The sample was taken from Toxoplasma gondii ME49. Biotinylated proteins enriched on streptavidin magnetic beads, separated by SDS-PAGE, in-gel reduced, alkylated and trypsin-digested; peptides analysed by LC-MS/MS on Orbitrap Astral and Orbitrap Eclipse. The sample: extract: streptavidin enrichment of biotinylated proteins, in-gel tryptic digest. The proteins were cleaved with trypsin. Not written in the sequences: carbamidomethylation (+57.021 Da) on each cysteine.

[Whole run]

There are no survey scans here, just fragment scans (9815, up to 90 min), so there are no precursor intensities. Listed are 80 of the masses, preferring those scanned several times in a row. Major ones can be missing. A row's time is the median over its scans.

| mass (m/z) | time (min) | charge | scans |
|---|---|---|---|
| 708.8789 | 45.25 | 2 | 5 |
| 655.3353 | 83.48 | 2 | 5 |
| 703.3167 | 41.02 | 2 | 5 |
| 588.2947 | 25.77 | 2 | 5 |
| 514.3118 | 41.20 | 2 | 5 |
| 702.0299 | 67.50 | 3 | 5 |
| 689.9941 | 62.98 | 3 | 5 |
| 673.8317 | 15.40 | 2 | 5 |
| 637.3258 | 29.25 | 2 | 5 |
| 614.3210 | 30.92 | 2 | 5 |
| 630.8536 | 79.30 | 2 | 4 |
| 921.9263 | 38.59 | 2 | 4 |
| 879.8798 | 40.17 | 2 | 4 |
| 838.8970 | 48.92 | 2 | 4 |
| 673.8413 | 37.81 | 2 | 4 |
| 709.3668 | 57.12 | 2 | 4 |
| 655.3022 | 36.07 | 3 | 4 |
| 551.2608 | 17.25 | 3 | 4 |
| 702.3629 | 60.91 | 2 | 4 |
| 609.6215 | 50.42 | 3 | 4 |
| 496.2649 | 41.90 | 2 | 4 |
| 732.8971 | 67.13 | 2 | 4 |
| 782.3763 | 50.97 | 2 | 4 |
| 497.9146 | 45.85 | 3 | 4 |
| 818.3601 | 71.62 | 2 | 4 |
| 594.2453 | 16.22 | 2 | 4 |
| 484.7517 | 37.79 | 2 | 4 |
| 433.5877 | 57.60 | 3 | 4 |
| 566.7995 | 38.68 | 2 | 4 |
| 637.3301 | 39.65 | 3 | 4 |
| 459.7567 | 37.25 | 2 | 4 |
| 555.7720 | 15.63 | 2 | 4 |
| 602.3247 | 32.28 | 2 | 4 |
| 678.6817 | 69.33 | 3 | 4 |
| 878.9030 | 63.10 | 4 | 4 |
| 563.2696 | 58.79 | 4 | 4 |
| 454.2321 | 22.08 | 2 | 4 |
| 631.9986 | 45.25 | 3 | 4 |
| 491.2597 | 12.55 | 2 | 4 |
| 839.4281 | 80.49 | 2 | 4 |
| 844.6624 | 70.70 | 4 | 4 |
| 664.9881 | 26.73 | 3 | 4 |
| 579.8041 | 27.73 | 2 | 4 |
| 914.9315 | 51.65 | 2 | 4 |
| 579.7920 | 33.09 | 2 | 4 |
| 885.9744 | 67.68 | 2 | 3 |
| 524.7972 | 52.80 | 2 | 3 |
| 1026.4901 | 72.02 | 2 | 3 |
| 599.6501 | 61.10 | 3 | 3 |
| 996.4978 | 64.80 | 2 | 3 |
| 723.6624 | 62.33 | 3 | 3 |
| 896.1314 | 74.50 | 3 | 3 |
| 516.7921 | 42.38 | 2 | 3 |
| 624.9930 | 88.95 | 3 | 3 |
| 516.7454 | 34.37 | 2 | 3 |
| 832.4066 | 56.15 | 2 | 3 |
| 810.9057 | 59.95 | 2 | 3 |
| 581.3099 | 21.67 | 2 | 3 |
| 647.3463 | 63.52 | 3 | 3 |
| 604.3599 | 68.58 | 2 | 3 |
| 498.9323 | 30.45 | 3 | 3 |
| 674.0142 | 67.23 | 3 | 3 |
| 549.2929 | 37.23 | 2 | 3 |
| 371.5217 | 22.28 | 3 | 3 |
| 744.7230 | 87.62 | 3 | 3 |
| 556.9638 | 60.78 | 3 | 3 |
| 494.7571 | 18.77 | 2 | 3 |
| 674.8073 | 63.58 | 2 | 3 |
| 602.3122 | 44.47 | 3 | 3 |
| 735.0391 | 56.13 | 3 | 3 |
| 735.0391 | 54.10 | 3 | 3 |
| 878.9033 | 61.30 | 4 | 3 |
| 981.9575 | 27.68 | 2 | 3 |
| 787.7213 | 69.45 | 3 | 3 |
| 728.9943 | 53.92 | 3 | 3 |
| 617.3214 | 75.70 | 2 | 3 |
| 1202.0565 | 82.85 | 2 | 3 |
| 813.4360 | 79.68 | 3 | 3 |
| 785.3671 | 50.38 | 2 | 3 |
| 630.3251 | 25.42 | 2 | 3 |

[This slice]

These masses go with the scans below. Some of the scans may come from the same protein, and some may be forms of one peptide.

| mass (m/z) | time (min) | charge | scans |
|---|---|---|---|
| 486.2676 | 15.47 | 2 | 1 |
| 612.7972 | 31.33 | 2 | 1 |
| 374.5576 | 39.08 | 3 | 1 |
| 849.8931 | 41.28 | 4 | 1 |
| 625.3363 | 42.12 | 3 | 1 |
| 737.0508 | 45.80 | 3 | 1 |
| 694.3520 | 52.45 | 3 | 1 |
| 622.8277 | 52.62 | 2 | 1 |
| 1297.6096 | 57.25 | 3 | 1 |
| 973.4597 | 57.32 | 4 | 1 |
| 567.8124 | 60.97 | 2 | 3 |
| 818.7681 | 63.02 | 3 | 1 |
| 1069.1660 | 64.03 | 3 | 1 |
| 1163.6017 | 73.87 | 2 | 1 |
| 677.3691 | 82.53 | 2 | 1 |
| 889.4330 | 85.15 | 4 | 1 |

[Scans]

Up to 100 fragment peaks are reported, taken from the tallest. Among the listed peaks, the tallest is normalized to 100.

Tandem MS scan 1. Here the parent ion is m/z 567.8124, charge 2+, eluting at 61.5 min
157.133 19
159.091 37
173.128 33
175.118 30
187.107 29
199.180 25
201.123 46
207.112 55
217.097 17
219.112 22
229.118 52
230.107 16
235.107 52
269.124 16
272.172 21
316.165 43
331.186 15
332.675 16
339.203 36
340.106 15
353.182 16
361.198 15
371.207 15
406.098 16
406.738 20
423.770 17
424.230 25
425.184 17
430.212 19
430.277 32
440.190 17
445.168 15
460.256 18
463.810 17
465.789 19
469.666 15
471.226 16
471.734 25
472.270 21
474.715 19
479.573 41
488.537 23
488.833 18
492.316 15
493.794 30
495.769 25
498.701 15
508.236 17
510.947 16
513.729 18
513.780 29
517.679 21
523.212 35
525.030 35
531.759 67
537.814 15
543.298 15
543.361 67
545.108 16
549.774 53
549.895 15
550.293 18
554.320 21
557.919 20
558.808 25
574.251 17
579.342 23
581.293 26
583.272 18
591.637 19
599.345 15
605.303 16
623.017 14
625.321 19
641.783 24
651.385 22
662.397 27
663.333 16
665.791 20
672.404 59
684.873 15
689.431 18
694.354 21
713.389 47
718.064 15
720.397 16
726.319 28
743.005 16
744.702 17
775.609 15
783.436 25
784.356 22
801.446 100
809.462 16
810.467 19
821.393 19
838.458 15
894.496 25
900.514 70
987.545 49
Interpreted peaks: 175.118 [y1], 430.277 [y4], 543.361 [y5], 672.404 [y6], 801.446 [y7], 900.514 [y8], 987.545 [y9], 235.107 [b2], 783.436 [y7-H2O], 217.097 [b2-H2O], 316.165 [b3-H2O], 574.251 [b5-H2O], 207.112 [a2], 558.808 [p-H2O++]
Proposed peptide: FSVEEIAALR 99%

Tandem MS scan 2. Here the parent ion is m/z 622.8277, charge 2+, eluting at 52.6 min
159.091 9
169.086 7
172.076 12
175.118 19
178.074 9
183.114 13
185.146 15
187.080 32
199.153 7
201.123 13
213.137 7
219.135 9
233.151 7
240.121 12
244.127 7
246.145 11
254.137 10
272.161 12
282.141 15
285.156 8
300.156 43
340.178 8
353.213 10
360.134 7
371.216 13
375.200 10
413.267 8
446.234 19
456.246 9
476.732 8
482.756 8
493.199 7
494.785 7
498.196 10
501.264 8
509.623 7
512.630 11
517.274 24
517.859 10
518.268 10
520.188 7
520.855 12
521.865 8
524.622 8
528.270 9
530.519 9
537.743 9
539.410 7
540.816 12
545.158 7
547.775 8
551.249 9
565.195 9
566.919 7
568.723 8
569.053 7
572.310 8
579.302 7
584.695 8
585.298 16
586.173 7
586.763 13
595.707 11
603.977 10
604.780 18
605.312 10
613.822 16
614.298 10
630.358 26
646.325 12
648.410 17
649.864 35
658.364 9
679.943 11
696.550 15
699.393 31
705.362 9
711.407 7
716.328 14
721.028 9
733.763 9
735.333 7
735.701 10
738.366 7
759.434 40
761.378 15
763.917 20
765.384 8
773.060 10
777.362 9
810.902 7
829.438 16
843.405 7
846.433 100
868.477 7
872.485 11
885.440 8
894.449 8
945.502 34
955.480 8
Interpreted peaks: 175.118 [y1], 375.200 [y3], 446.234 [y4], 517.274 [y5], 630.358 [y6], 846.433 [y8], 945.502 [y9], 300.156 [b3], 272.161 [a3], 613.822 [p-H2O++]
Proposed peptide: EGLVSELAAEAR 99%

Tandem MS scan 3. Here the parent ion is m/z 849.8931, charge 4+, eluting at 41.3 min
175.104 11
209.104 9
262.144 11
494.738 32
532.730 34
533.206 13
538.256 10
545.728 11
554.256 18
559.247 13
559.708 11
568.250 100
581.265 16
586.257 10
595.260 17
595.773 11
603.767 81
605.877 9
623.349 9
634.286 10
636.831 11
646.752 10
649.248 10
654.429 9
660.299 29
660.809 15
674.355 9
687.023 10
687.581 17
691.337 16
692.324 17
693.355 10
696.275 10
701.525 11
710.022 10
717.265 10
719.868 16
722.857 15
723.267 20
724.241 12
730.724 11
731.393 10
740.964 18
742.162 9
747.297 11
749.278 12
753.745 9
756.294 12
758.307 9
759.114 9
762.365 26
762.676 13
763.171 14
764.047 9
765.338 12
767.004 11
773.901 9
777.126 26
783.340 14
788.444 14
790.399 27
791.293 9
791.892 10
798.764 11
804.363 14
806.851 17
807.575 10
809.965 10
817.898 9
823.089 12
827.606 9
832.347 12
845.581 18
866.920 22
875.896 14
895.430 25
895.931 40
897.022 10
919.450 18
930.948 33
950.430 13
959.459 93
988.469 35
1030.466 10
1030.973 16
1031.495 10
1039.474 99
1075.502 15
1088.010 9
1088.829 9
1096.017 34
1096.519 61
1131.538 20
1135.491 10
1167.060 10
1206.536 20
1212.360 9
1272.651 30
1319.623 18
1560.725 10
Interpreted peaks: 693.355 [y5], 790.399 [y6], 919.450 [y7], 1272.651 [y10], 636.831 [y10++], 1560.725 [y13], 866.920 [y15++], 895.430 [y16++], 930.948 [y17++], 959.459 [y18++], 1039.474 [y19++], 1096.017 [y20++], 1131.538 [y21++], 1167.060 [y22++], 209.104 [b2], 692.324 [b6], 532.730 [b9++], 1135.491 [b10], 568.250 [b10++], 1206.536 [b11], 603.767 [b11++], 1319.623 [b12], 660.299 [b12++], 804.363 [b15++], 1030.466 [y19-H2O++], 1030.973 [y19-NH3++], 559.247 [b10-H2O++], 595.260 [b11-NH3++], 895.931 [y16++ 13C], 1096.519 [y20++ 13C]
Proposed peptide: AHHQFAEENAALCGAGTACGAPQKEPEIEFR 99%

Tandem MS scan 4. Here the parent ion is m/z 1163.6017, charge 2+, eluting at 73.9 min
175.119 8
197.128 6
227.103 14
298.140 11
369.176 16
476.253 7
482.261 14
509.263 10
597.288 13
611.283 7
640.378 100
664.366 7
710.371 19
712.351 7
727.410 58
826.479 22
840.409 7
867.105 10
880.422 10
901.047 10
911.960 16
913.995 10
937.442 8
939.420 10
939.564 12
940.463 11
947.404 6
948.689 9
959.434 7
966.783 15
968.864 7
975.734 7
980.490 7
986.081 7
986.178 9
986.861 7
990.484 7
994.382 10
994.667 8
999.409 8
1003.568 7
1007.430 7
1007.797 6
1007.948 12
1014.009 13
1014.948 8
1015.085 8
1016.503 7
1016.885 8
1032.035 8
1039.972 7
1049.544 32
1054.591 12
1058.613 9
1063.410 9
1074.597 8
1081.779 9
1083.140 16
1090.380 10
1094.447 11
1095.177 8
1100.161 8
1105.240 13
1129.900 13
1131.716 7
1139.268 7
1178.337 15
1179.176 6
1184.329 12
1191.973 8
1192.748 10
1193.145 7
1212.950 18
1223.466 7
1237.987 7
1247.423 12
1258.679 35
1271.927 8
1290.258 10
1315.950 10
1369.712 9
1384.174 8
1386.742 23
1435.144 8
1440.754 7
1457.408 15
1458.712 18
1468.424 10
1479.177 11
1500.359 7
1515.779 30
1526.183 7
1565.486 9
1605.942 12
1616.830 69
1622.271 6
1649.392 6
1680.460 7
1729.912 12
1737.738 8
Interpreted peaks: 175.119 [y1], 640.378 [y6], 727.410 [y7], 826.479 [y8], 939.564 [y9], 1054.591 [y10], 1258.679 [y12], 1386.742 [y13], 1515.779 [y14], 1616.830 [y15], 1729.912 [y16], 1049.544 [y20++], 597.288 [b6], 710.371 [b7], 940.463 [b9], 1369.712 [y13-NH3], 298.140 [internal-PEA], 369.176 [internal-PEAA], 482.261 [internal-PEAAI]
Proposed peptide: EVPEAAITEQGFDIVSPPGTLR 98%

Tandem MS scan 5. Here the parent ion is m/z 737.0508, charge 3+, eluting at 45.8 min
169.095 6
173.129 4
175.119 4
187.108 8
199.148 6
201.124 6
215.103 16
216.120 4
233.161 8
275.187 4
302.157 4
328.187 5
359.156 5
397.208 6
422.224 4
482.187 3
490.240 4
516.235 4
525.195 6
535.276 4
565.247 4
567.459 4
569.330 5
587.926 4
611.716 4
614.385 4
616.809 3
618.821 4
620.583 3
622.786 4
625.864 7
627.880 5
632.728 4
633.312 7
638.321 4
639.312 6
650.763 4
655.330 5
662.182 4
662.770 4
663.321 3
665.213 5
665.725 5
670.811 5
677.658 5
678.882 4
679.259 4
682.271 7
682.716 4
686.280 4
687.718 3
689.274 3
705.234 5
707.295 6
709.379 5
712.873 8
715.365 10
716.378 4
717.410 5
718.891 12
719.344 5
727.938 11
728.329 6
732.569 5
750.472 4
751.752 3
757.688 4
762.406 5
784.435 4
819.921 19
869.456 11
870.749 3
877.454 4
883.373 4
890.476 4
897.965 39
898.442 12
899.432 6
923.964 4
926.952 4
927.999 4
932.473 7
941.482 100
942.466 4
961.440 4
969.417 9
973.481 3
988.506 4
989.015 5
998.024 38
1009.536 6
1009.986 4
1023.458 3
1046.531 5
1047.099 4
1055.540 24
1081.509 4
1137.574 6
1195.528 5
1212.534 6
Interpreted peaks: 712.873 [y13++], 762.406 [y14++], 819.921 [y15++], 869.456 [y16++], 897.965 [y17++], 941.482 [y18++], 998.024 [y19++], 1055.540 [y20++], 215.103 [b2], 328.187 [b3], 932.473 [y18-H2O++], 989.015 [y19-H2O++], 1046.531 [y20-H2O++], 397.208 [b4-H2O], 187.108 [a2], 173.129 [internal-IS-CO], 201.124 [internal-IS], 359.156 [internal-SGVD]
Proposed peptide: VDISGVDVSSIKDEQFGASKK 90%

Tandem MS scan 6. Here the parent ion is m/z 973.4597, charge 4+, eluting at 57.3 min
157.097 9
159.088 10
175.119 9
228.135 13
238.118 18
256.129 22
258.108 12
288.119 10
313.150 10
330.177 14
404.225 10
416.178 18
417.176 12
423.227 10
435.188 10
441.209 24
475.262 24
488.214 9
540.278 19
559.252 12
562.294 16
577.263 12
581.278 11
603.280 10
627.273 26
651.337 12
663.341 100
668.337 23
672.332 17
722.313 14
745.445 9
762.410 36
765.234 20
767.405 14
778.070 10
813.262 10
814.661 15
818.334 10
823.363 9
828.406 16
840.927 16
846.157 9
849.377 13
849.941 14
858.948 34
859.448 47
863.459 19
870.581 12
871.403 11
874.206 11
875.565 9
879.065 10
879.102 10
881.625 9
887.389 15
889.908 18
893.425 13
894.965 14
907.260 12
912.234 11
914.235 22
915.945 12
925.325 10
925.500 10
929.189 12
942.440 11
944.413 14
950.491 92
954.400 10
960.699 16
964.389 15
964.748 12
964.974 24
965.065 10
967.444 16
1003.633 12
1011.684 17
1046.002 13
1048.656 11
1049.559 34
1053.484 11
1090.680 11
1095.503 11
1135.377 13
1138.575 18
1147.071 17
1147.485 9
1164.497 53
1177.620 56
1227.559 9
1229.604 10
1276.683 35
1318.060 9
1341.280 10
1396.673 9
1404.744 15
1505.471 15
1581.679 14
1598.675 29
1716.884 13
Interpreted peaks: 175.119 [y1], 404.225 [y4], 475.262 [y5], 562.294 [y6], 663.341 [y7], 762.410 [y8], 863.459 [y9], 950.491 [y10], 1049.559 [y11], 1177.620 [y12], 1276.683 [y13], 1404.744 [y14], 1716.884 [y17], 858.948 [y17++], 1147.071 [y23++], 288.119 [b3], 416.178 [b4], 627.273 [b6], 887.389 [b8], 944.413 [b9], 1164.497 [b11], 1598.675 [b15], 423.227 [y9-H2O++], 849.941 [y17-H2O++], 228.135 [internal-QV], 238.118 [internal-PAS-H2O], 256.129 [internal-PAS], 258.108 [internal-EQ], 313.150 [internal-PSQ], 435.188 [internal-YPSS], 441.209 [internal-PSQQ], 540.278 [internal-PSQQV], 577.263 [internal-PASYSA], 603.280 [internal-PSSYPA], 668.337 [internal-PSQQVQ], 859.448 [y17++ 13C]
Proposed peptide: SAEQPNPYGGYPSSYPASYSAPSQQVQVSTVTSATGAR 99%

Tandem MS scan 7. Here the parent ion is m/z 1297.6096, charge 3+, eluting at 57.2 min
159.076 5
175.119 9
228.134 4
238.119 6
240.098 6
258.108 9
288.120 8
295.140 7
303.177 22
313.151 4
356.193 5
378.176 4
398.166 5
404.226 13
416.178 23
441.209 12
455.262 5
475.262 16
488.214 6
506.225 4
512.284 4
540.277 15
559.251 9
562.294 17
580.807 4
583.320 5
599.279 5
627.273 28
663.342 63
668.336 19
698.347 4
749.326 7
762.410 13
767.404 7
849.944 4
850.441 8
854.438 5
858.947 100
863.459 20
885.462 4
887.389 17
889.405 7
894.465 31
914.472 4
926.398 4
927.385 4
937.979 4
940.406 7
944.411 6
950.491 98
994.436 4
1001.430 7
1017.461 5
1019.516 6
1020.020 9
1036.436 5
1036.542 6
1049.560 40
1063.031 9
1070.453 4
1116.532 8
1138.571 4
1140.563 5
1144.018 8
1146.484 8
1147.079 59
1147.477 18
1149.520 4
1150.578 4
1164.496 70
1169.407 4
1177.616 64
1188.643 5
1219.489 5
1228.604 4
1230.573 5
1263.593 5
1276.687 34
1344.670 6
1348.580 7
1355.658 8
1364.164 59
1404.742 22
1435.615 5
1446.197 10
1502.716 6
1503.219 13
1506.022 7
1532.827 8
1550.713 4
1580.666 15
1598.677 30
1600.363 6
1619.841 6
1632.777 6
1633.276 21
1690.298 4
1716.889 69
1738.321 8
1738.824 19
The same neutral mass as scan 6, in a different charge state and at about the same time. Shared peaks include scan 6's y10, y11, y12, y13, y14, y17, y17++ and y23++.
Interpreted peaks: 175.119 [y1], 303.177 [y3], 404.226 [y4], 475.262 [y5], 562.294 [y6], 663.342 [y7], 762.410 [y8], 863.459 [y9], 950.491 [y10], 1049.560 [y11], 1177.616 [y12], 1276.687 [y13], 1404.742 [y14], 1619.841 [y16], 1716.889 [y17], 858.947 [y17++], 894.465 [y18++], 937.979 [y19++], 1019.516 [y20++], 1063.031 [y21++], 1147.079 [y23++], 1228.604 [y24++], 1364.164 [y27++], 1502.716 [y30++], 1632.777 [y32++], 1738.321 [y34++], 159.076 [b2], 288.120 [b3], 416.178 [b4], 627.273 [b6], 887.389 [b8], 944.411 [b9], 1001.430 [b10], 1164.496 [b11], 1348.580 [b13], 1435.615 [b14], 1598.677 [b15], 849.944 [y17-H2O++], 850.441 [y17-NH3++], 885.462 [y18-H2O++], 1138.571 [y23-NH3++], 1355.658 [y27-NH3++], 398.166 [b4-H2O], 926.398 [b9-H2O], 927.385 [b9-NH3], 1146.484 [b11-H2O], 1147.477 [b11-NH3], 1580.666 [b15-H2O], 599.279 [a6], 228.134 [internal-QV], 240.098 [internal-EQ-H2O], 258.108 [internal-EQ], 295.140 [internal-PSQ-H2O], 313.151 [internal-PSQ], 356.193 [internal-QQV], 441.209 [internal-PSQQ], 455.262 [internal-QVQV], 506.225 [internal-PASYS], 540.277 [internal-PSQQV], 668.336 [internal-PSQQVQ], 1020.020 [y20++ 13C], 1503.219 [y30++ 13C], 1633.276 [y32++ 13C], 1738.824 [y34++ 13C]
Proposed peptide: SAEQPNPYGGYPSSYPASYSAPSQQVQVSTVTSATGAR 99%

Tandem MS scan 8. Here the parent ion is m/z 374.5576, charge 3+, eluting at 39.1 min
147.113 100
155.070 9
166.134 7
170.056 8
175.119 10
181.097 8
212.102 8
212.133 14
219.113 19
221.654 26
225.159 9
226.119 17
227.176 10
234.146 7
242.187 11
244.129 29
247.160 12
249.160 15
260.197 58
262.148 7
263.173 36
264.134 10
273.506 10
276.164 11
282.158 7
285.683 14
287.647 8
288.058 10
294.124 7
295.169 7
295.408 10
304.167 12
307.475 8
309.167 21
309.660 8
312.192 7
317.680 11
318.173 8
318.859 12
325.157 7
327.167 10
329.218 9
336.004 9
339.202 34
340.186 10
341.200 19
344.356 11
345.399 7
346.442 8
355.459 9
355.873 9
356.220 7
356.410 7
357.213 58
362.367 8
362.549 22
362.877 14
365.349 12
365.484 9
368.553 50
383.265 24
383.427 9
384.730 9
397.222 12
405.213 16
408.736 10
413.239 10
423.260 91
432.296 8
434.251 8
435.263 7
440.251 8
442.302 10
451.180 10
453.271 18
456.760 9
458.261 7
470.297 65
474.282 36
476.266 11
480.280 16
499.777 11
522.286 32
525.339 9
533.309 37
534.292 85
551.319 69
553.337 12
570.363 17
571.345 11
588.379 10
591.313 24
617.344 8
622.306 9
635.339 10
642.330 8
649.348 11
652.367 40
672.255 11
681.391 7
Interpreted peaks: 147.113 [y1], 260.197 [y2], 423.260 [y3], 212.133 [y3++], 551.319 [y4], 276.164 [y4++], 652.367 [y5], 244.129 [b2], 357.213 [b3], 470.297 [b4], 571.345 [b5], 242.187 [y2-H2O], 533.309 [y4-H2O], 534.292 [y4-NH3], 635.339 [y5-NH3], 317.680 [y5-H2O++], 318.173 [y5-NH3++], 226.119 [b2-H2O], 339.202 [b3-H2O], 340.186 [b3-NH3], 453.271 [b4-NH3], 553.337 [b5-H2O], 681.391 [b6-H2O], 341.200 [b6-H2O++], 329.218 [a3], 442.302 [a4], 368.553 [p-H2O+++], 227.176 [internal-LL], 405.213 [internal-QYL]
Proposed peptide: DKLLTQYLK 99%

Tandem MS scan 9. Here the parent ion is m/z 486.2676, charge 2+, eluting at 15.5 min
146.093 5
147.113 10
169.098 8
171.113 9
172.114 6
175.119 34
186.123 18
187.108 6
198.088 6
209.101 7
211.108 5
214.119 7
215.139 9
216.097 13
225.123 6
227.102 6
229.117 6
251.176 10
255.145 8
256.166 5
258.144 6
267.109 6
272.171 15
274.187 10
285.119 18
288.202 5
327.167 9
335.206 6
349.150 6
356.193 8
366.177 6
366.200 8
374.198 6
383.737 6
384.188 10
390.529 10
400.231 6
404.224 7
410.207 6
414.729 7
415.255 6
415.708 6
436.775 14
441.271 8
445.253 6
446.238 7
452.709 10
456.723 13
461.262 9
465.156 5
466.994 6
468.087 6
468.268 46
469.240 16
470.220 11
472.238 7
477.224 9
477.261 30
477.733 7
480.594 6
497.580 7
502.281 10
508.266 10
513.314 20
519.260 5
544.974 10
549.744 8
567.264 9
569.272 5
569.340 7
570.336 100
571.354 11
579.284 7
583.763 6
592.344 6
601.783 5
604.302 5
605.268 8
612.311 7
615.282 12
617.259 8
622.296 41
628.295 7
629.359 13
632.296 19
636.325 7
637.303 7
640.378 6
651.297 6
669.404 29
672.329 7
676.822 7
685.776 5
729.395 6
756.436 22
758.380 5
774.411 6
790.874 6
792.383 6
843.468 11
Interpreted peaks: 175.119 [y1], 272.171 [y2], 400.231 [y3], 513.314 [y4], 570.336 [y5], 669.404 [y6], 335.206 [y6++], 756.436 [y7], 843.468 [y8], 216.097 [b3], 255.145 [y2-NH3], 198.088 [b3-H2O], 285.119 [b4-H2O], 384.188 [b5-H2O], 477.261 [p-H2O++]
Proposed peptide: GASSVGLQPR 99%

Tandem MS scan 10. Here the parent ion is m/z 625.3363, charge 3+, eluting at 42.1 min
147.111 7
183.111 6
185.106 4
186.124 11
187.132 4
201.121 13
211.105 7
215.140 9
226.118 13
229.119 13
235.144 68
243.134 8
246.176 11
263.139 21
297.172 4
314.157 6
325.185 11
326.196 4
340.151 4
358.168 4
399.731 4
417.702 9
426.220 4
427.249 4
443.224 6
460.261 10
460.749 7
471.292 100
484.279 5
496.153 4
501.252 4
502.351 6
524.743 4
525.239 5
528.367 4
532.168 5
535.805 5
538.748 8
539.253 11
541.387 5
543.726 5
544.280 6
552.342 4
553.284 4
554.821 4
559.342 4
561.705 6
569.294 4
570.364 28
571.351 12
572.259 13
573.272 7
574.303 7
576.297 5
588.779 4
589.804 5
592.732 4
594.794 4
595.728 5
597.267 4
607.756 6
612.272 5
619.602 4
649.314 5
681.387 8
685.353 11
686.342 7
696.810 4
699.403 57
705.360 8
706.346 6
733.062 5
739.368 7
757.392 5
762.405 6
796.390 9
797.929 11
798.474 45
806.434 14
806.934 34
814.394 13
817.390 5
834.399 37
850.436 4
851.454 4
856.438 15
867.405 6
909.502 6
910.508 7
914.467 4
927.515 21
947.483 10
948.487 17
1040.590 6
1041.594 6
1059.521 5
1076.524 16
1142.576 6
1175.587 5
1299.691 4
Interpreted peaks: 147.111 [y1], 471.292 [y4], 570.364 [y5], 699.403 [y6], 798.474 [y7], 927.515 [y8], 1040.590 [y9], 806.434 [y14++], 263.139 [b2], 705.360 [b6], 834.399 [b7], 417.702 [b7++], 947.483 [b8], 1076.524 [b9], 1175.587 [b10], 681.387 [y6-H2O], 909.502 [y8-H2O], 235.144 [a2], 186.124 [internal-GK], 201.121 [internal-EV-CO], 215.140 [internal-EI-CO], 226.118 [internal-PQ], 229.119 [internal-EV], 243.134 [internal-EI], 325.185 [internal-VPQ], 443.224 [internal-GKQE], 910.508 [y8-H2O 13C], 1041.594 [y9 13C]
Proposed peptide: YVGKQEEIEVEVPQVK 99%

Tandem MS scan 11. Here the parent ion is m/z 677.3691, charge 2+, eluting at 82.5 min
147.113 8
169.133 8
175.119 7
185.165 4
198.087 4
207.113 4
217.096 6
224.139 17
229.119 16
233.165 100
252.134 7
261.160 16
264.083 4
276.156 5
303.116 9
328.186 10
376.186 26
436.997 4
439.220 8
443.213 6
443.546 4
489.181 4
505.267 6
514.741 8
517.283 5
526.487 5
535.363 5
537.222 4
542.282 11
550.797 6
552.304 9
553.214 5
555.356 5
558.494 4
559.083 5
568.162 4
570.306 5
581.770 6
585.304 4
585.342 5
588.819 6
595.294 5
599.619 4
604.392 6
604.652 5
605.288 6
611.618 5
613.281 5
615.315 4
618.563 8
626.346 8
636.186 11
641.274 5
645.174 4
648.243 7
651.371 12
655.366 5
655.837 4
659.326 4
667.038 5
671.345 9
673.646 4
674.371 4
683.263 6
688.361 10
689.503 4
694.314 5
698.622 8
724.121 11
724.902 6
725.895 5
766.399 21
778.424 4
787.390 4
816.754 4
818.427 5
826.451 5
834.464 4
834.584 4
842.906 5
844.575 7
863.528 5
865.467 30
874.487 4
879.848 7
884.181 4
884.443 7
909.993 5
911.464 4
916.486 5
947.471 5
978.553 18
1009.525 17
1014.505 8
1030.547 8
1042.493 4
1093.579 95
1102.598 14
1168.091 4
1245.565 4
Interpreted peaks: 147.113 [y1], 276.156 [y2], 439.220 [y3], 552.304 [y4], 651.371 [y5], 766.399 [y6], 865.467 [y7], 978.553 [y8], 1093.579 [y9], 261.160 [b2], 376.186 [b3], 233.165 [a2], 328.186 [internal-DLV], 443.213 [internal-DLVD], 505.267 [internal-VLYE]
Proposed peptide: FIDLVDVLYEK 99%

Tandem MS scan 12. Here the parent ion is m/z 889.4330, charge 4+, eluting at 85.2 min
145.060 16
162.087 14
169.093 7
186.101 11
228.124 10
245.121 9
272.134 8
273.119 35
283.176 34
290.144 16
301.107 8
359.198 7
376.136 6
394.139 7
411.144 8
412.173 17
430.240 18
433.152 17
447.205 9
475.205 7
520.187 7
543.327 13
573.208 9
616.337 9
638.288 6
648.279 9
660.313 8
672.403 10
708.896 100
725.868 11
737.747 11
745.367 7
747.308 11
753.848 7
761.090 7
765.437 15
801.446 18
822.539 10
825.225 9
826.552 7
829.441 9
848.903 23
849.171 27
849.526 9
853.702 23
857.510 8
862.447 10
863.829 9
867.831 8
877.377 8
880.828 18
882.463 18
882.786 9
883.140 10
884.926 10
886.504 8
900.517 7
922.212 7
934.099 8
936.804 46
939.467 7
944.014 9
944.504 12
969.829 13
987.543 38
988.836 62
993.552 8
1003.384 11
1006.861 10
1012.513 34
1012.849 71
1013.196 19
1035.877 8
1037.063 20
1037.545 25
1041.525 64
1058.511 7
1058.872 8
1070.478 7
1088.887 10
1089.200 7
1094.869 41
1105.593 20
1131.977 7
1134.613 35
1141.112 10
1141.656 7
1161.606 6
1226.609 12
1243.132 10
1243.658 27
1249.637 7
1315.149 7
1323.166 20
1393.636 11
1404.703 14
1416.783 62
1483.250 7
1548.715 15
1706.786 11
Relative to scan 1, this peptide measures about 2420.09 Da heavier. Recurring here: scan 1's y6, y7, y8 and y9.
Interpreted peaks: 672.403 [y6], 801.446 [y7], 900.517 [y8], 987.543 [y9], 1134.613 [y10], 1416.783 [y13], 708.896 [y13++], 765.437 [y14++], 886.504 [y16++], 944.014 [y17++], 993.552 [y18++], 1037.063 [y19++], 1105.593 [y20++], 1141.112 [y21++], 1323.166 [y24++], 1404.703 [y25++], 936.804 [y25+++], 969.829 [y26+++], 988.836 [y27+++], 1012.513 [y28+++], 1041.525 [y29+++], 1094.869 [y30+++], 145.060 [b2], 273.119 [b3], 433.152 [b4], 520.187 [b5], 747.308 [b8], 573.208 [b6-H2O], 245.121 [a3], 884.926 [p-H2O++++], 283.176 [internal-PGK], 1012.849 [y28+++ 13C]
Proposed peptide: SGQCSAGVYCGFAHSVDELLPGKFSVEEIAALR 99%

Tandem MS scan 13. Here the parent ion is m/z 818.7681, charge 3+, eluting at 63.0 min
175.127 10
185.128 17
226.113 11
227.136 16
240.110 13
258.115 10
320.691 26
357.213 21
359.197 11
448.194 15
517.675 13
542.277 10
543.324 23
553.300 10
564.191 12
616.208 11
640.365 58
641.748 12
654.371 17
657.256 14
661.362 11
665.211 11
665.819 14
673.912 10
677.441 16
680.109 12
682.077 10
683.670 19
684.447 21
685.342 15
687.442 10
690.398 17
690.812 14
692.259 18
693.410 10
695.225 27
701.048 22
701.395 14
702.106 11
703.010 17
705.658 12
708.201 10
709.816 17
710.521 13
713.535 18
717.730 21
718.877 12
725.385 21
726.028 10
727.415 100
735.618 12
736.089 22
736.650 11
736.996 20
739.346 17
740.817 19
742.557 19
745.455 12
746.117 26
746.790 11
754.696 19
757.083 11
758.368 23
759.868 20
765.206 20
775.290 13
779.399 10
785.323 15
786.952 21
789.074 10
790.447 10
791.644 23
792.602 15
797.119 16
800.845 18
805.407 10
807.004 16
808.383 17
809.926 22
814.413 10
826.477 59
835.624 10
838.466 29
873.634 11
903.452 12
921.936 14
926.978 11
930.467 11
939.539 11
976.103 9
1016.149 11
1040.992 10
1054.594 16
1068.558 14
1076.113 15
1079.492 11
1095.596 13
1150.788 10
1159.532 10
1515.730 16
Compared with scan 4, the neutral mass is about 128.09 Da heavier. Recurring here: that scan's y7, y8 and y10. Moved by the same mass: that scan's b6 to 725.385 (b7 here), b7 to 838.466 (b8 here), b9 to 1068.558 (b10 here).
Interpreted peaks: 543.324 [y5], 320.691 [y6++], 727.415 [y7], 826.477 [y8], 1054.594 [y10], 357.213 [b3], 725.385 [b7], 838.466 [b8], 1068.558 [b10], 1515.730 [b14], 758.368 [b14++]
Proposed peptide: KEVPEAAITEQGFDIVSPPGTLR 90%

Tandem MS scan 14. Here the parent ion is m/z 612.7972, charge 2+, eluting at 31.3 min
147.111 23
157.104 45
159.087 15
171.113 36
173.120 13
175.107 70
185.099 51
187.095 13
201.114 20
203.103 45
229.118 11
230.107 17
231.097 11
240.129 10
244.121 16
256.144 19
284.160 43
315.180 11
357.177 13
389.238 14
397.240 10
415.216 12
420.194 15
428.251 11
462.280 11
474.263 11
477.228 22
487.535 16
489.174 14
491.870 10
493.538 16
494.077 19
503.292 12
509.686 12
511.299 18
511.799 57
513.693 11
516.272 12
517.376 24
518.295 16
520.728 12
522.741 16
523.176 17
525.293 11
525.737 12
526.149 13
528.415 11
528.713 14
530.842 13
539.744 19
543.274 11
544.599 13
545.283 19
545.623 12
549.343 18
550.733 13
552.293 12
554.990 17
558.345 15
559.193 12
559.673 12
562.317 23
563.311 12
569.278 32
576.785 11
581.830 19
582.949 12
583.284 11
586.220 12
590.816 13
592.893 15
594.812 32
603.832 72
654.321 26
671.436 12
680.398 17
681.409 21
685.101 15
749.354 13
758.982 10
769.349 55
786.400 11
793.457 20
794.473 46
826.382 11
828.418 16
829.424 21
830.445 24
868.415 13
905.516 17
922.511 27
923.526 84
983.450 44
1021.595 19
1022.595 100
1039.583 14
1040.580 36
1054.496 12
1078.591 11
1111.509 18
Interpreted peaks: 583.284 [y5], 654.321 [y6], 769.349 [y7], 868.415 [y8], 983.450 [y9], 1111.509 [y11], 171.113 [b2], 357.177 [b4]
Proposed peptide: LGADVDAYTGSR 90%

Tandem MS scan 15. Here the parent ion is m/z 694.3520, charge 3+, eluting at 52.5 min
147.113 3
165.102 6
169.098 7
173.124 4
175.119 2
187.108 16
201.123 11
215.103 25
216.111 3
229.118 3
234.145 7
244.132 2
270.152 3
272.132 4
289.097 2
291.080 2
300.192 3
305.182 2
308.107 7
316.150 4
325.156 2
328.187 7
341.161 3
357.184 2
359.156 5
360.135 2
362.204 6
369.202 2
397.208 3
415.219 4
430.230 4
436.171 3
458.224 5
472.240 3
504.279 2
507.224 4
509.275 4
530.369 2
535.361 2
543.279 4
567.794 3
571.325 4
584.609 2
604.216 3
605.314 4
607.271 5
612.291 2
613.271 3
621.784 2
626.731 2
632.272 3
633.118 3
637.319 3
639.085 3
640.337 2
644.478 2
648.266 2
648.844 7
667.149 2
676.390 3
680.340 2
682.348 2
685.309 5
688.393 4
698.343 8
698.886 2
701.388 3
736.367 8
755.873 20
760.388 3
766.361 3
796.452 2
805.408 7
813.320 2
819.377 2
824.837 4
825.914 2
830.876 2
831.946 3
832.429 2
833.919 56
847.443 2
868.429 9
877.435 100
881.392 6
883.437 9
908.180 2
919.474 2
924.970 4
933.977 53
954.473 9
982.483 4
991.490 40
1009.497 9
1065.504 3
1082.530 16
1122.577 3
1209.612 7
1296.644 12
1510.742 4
Compared with scan 5, the neutral mass is about 128.10 Da lighter. The peaks in common include scan 5's b2 and b3. Shifted by that mass, divided by the ion's charge: scan 5's y15++ to 755.873 (y14++ here), y16++ to 805.408 (y15++ here), y17++ to 833.919 (y16++ here), y18++ to 877.435 (y17++ here), y19++ to 933.977 (y18++ here).
Interpreted peaks: 147.113 [y1], 234.145 [y2], 305.182 [y3], 362.204 [y4], 509.275 [y5], 881.392 [y8], 1009.497 [y9], 1122.577 [y10], 1209.612 [y11], 605.314 [y11++], 1296.644 [y12], 1510.742 [y14], 755.873 [y14++], 805.408 [y15++], 833.919 [y16++], 877.435 [y17++], 933.977 [y18++], 991.490 [y19++], 215.103 [b2], 328.187 [b3], 415.219 [b4], 472.240 [b5], 868.429 [y17-H2O++], 924.970 [y18-H2O++], 982.483 [y19-H2O++], 397.208 [b4-H2O], 187.108 [a2], 300.192 [a3], 201.123 [internal-IS], 229.118 [internal-DI], 316.150 [internal-DIS], 359.156 [internal-SGVD]
Proposed peptide: VDISGVDVSSIKDEQFGASK 99%
Further peaks fit a co-eluting peptide: FCQAFMTELSR, charge 2, m/z 695.32; its peaks: 175.119 [y1], 308.107 [b2], 504.279 [y4], 736.367 [y6], 883.437 [y7], 954.473 [y8], 1082.530 [y9]

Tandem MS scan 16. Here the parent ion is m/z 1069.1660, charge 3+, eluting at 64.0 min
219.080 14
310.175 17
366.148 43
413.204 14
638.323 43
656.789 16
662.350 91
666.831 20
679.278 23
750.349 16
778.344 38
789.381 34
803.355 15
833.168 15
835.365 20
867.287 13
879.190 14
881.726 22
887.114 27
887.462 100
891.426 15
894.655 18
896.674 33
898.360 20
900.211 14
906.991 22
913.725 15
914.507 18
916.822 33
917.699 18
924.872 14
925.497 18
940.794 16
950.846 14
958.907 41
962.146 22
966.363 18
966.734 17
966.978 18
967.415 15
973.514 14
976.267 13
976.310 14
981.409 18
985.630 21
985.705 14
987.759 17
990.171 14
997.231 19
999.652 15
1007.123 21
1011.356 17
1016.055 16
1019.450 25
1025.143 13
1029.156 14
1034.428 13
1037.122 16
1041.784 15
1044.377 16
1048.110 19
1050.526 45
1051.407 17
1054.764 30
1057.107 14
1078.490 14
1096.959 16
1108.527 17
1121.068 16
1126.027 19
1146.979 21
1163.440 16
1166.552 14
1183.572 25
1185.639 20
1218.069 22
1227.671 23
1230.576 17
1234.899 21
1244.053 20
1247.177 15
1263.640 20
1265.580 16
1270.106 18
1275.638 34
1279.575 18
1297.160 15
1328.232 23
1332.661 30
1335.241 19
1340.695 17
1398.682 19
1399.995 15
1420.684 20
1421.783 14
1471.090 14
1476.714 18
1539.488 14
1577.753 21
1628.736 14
Interpreted peaks: 310.175 [y2], 662.350 [y6], 887.462 [y8], 1050.526 [y9], 1275.638 [y11], 638.323 [y11++], 1332.661 [y12], 666.831 [y12++], 1476.714 [y14], 1577.753 [y15], 789.381 [y15++], 1420.684 [y27++], 219.080 [b2], 366.148 [b3], 679.278 [b6], 778.344 [b7], 835.365 [b8], 1019.450 [b10], 1279.575 [b12], 1628.736 [b15], 750.349 [a7], 413.204 [internal-PSEV]
Proposed peptide: M[+15.9949]AFPSEVGPSPYYSVTGSGPQYPQPPTGYK 99%

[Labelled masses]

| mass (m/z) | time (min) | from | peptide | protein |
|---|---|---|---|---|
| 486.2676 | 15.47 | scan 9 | GASSVGLQPR | Tetratricopeptide repeat-containing protein (S8F4Q0) |
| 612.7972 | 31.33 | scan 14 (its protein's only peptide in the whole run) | LGADVDAYTGSR | Uncharacterized protein (S8F7L6) (rests on one peptide) |
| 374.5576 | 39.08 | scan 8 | DKLLTQYLK | RPL6 |
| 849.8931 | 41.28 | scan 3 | AHHQFAEENAALCGAGTACGAPQKEPEIEFR | IMC6 |
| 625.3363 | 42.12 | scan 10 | YVGKQEEIEVEVPQVK | IMC6 |
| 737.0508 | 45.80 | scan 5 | VDISGVDVSSIKDEQFGASKK | RPL6 |
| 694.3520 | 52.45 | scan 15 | VDISGVDVSSIKDEQFGASK | RPL6 |
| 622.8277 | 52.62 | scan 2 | EGLVSELAAEAR | Tetratricopeptide repeat-containing protein (S8F4Q0) |
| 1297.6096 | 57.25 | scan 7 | SAEQPNPYGGYPSSYPASYSAPSQQVQVSTVTSATGAR | Zinc finger (CCCH type) motif-containing protein (S8GIG3) |
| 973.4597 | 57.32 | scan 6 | SAEQPNPYGGYPSSYPASYSAPSQQVQVSTVTSATGAR | Zinc finger (CCCH type) motif-containing protein (S8GIG3) |
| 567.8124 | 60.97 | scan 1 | FSVEEIAALR | Zinc finger (CCCH type) motif-containing protein (S8GIG3) |
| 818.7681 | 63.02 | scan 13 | KEVPEAAITEQGFDIVSPPGTLR | IMC6 |
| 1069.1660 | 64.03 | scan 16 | M[+15.9949]AFPSEVGPSPYYSVTGSGPQYPQPPTGYK | Zinc finger (CCCH type) motif-containing protein (S8GIG3) |
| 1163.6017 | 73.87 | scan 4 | EVPEAAITEQGFDIVSPPGTLR | IMC6 |
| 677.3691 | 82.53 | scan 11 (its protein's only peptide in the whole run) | FIDLVDVLYEK | ATPase, AFG1 family protein (A0A125YK82) (rests on one peptide) |
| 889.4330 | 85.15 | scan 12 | SGQCSAGVYCGFAHSVDELLPGKFSVEEIAALR | Zinc finger (CCCH type) motif-containing protein (S8GIG3) |

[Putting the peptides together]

- Scans 1, 6, 7, 12 and 16: 4 peptides of Zinc finger (CCCH type) motif-containing protein (TGME49_268570, S8GIG3). These scans cover residues 106-135, 143-175 and 225-262 of its 449 residues.
- Scans 2 and 9: 2 peptides of Tetratricopeptide repeat-containing protein (TGME49_262700, S8F4Q0). These scans cover residues 812-823 and 1425-1434 of its 1548 residues.
- Scans 3, 4, 10 and 13: 4 peptides of Alveolin domain containing intermediate filament IMC6 (IMC6, S8F8Q1). These scans cover residues 221-236, 317-339 and 347-377 of its 444 residues.
- Scans 5, 8 and 15: 3 peptides of Ribosomal protein RPL6 (RPL6, S8EXW9). These scans cover residues 187-207 and 258-266 of its 282 residues.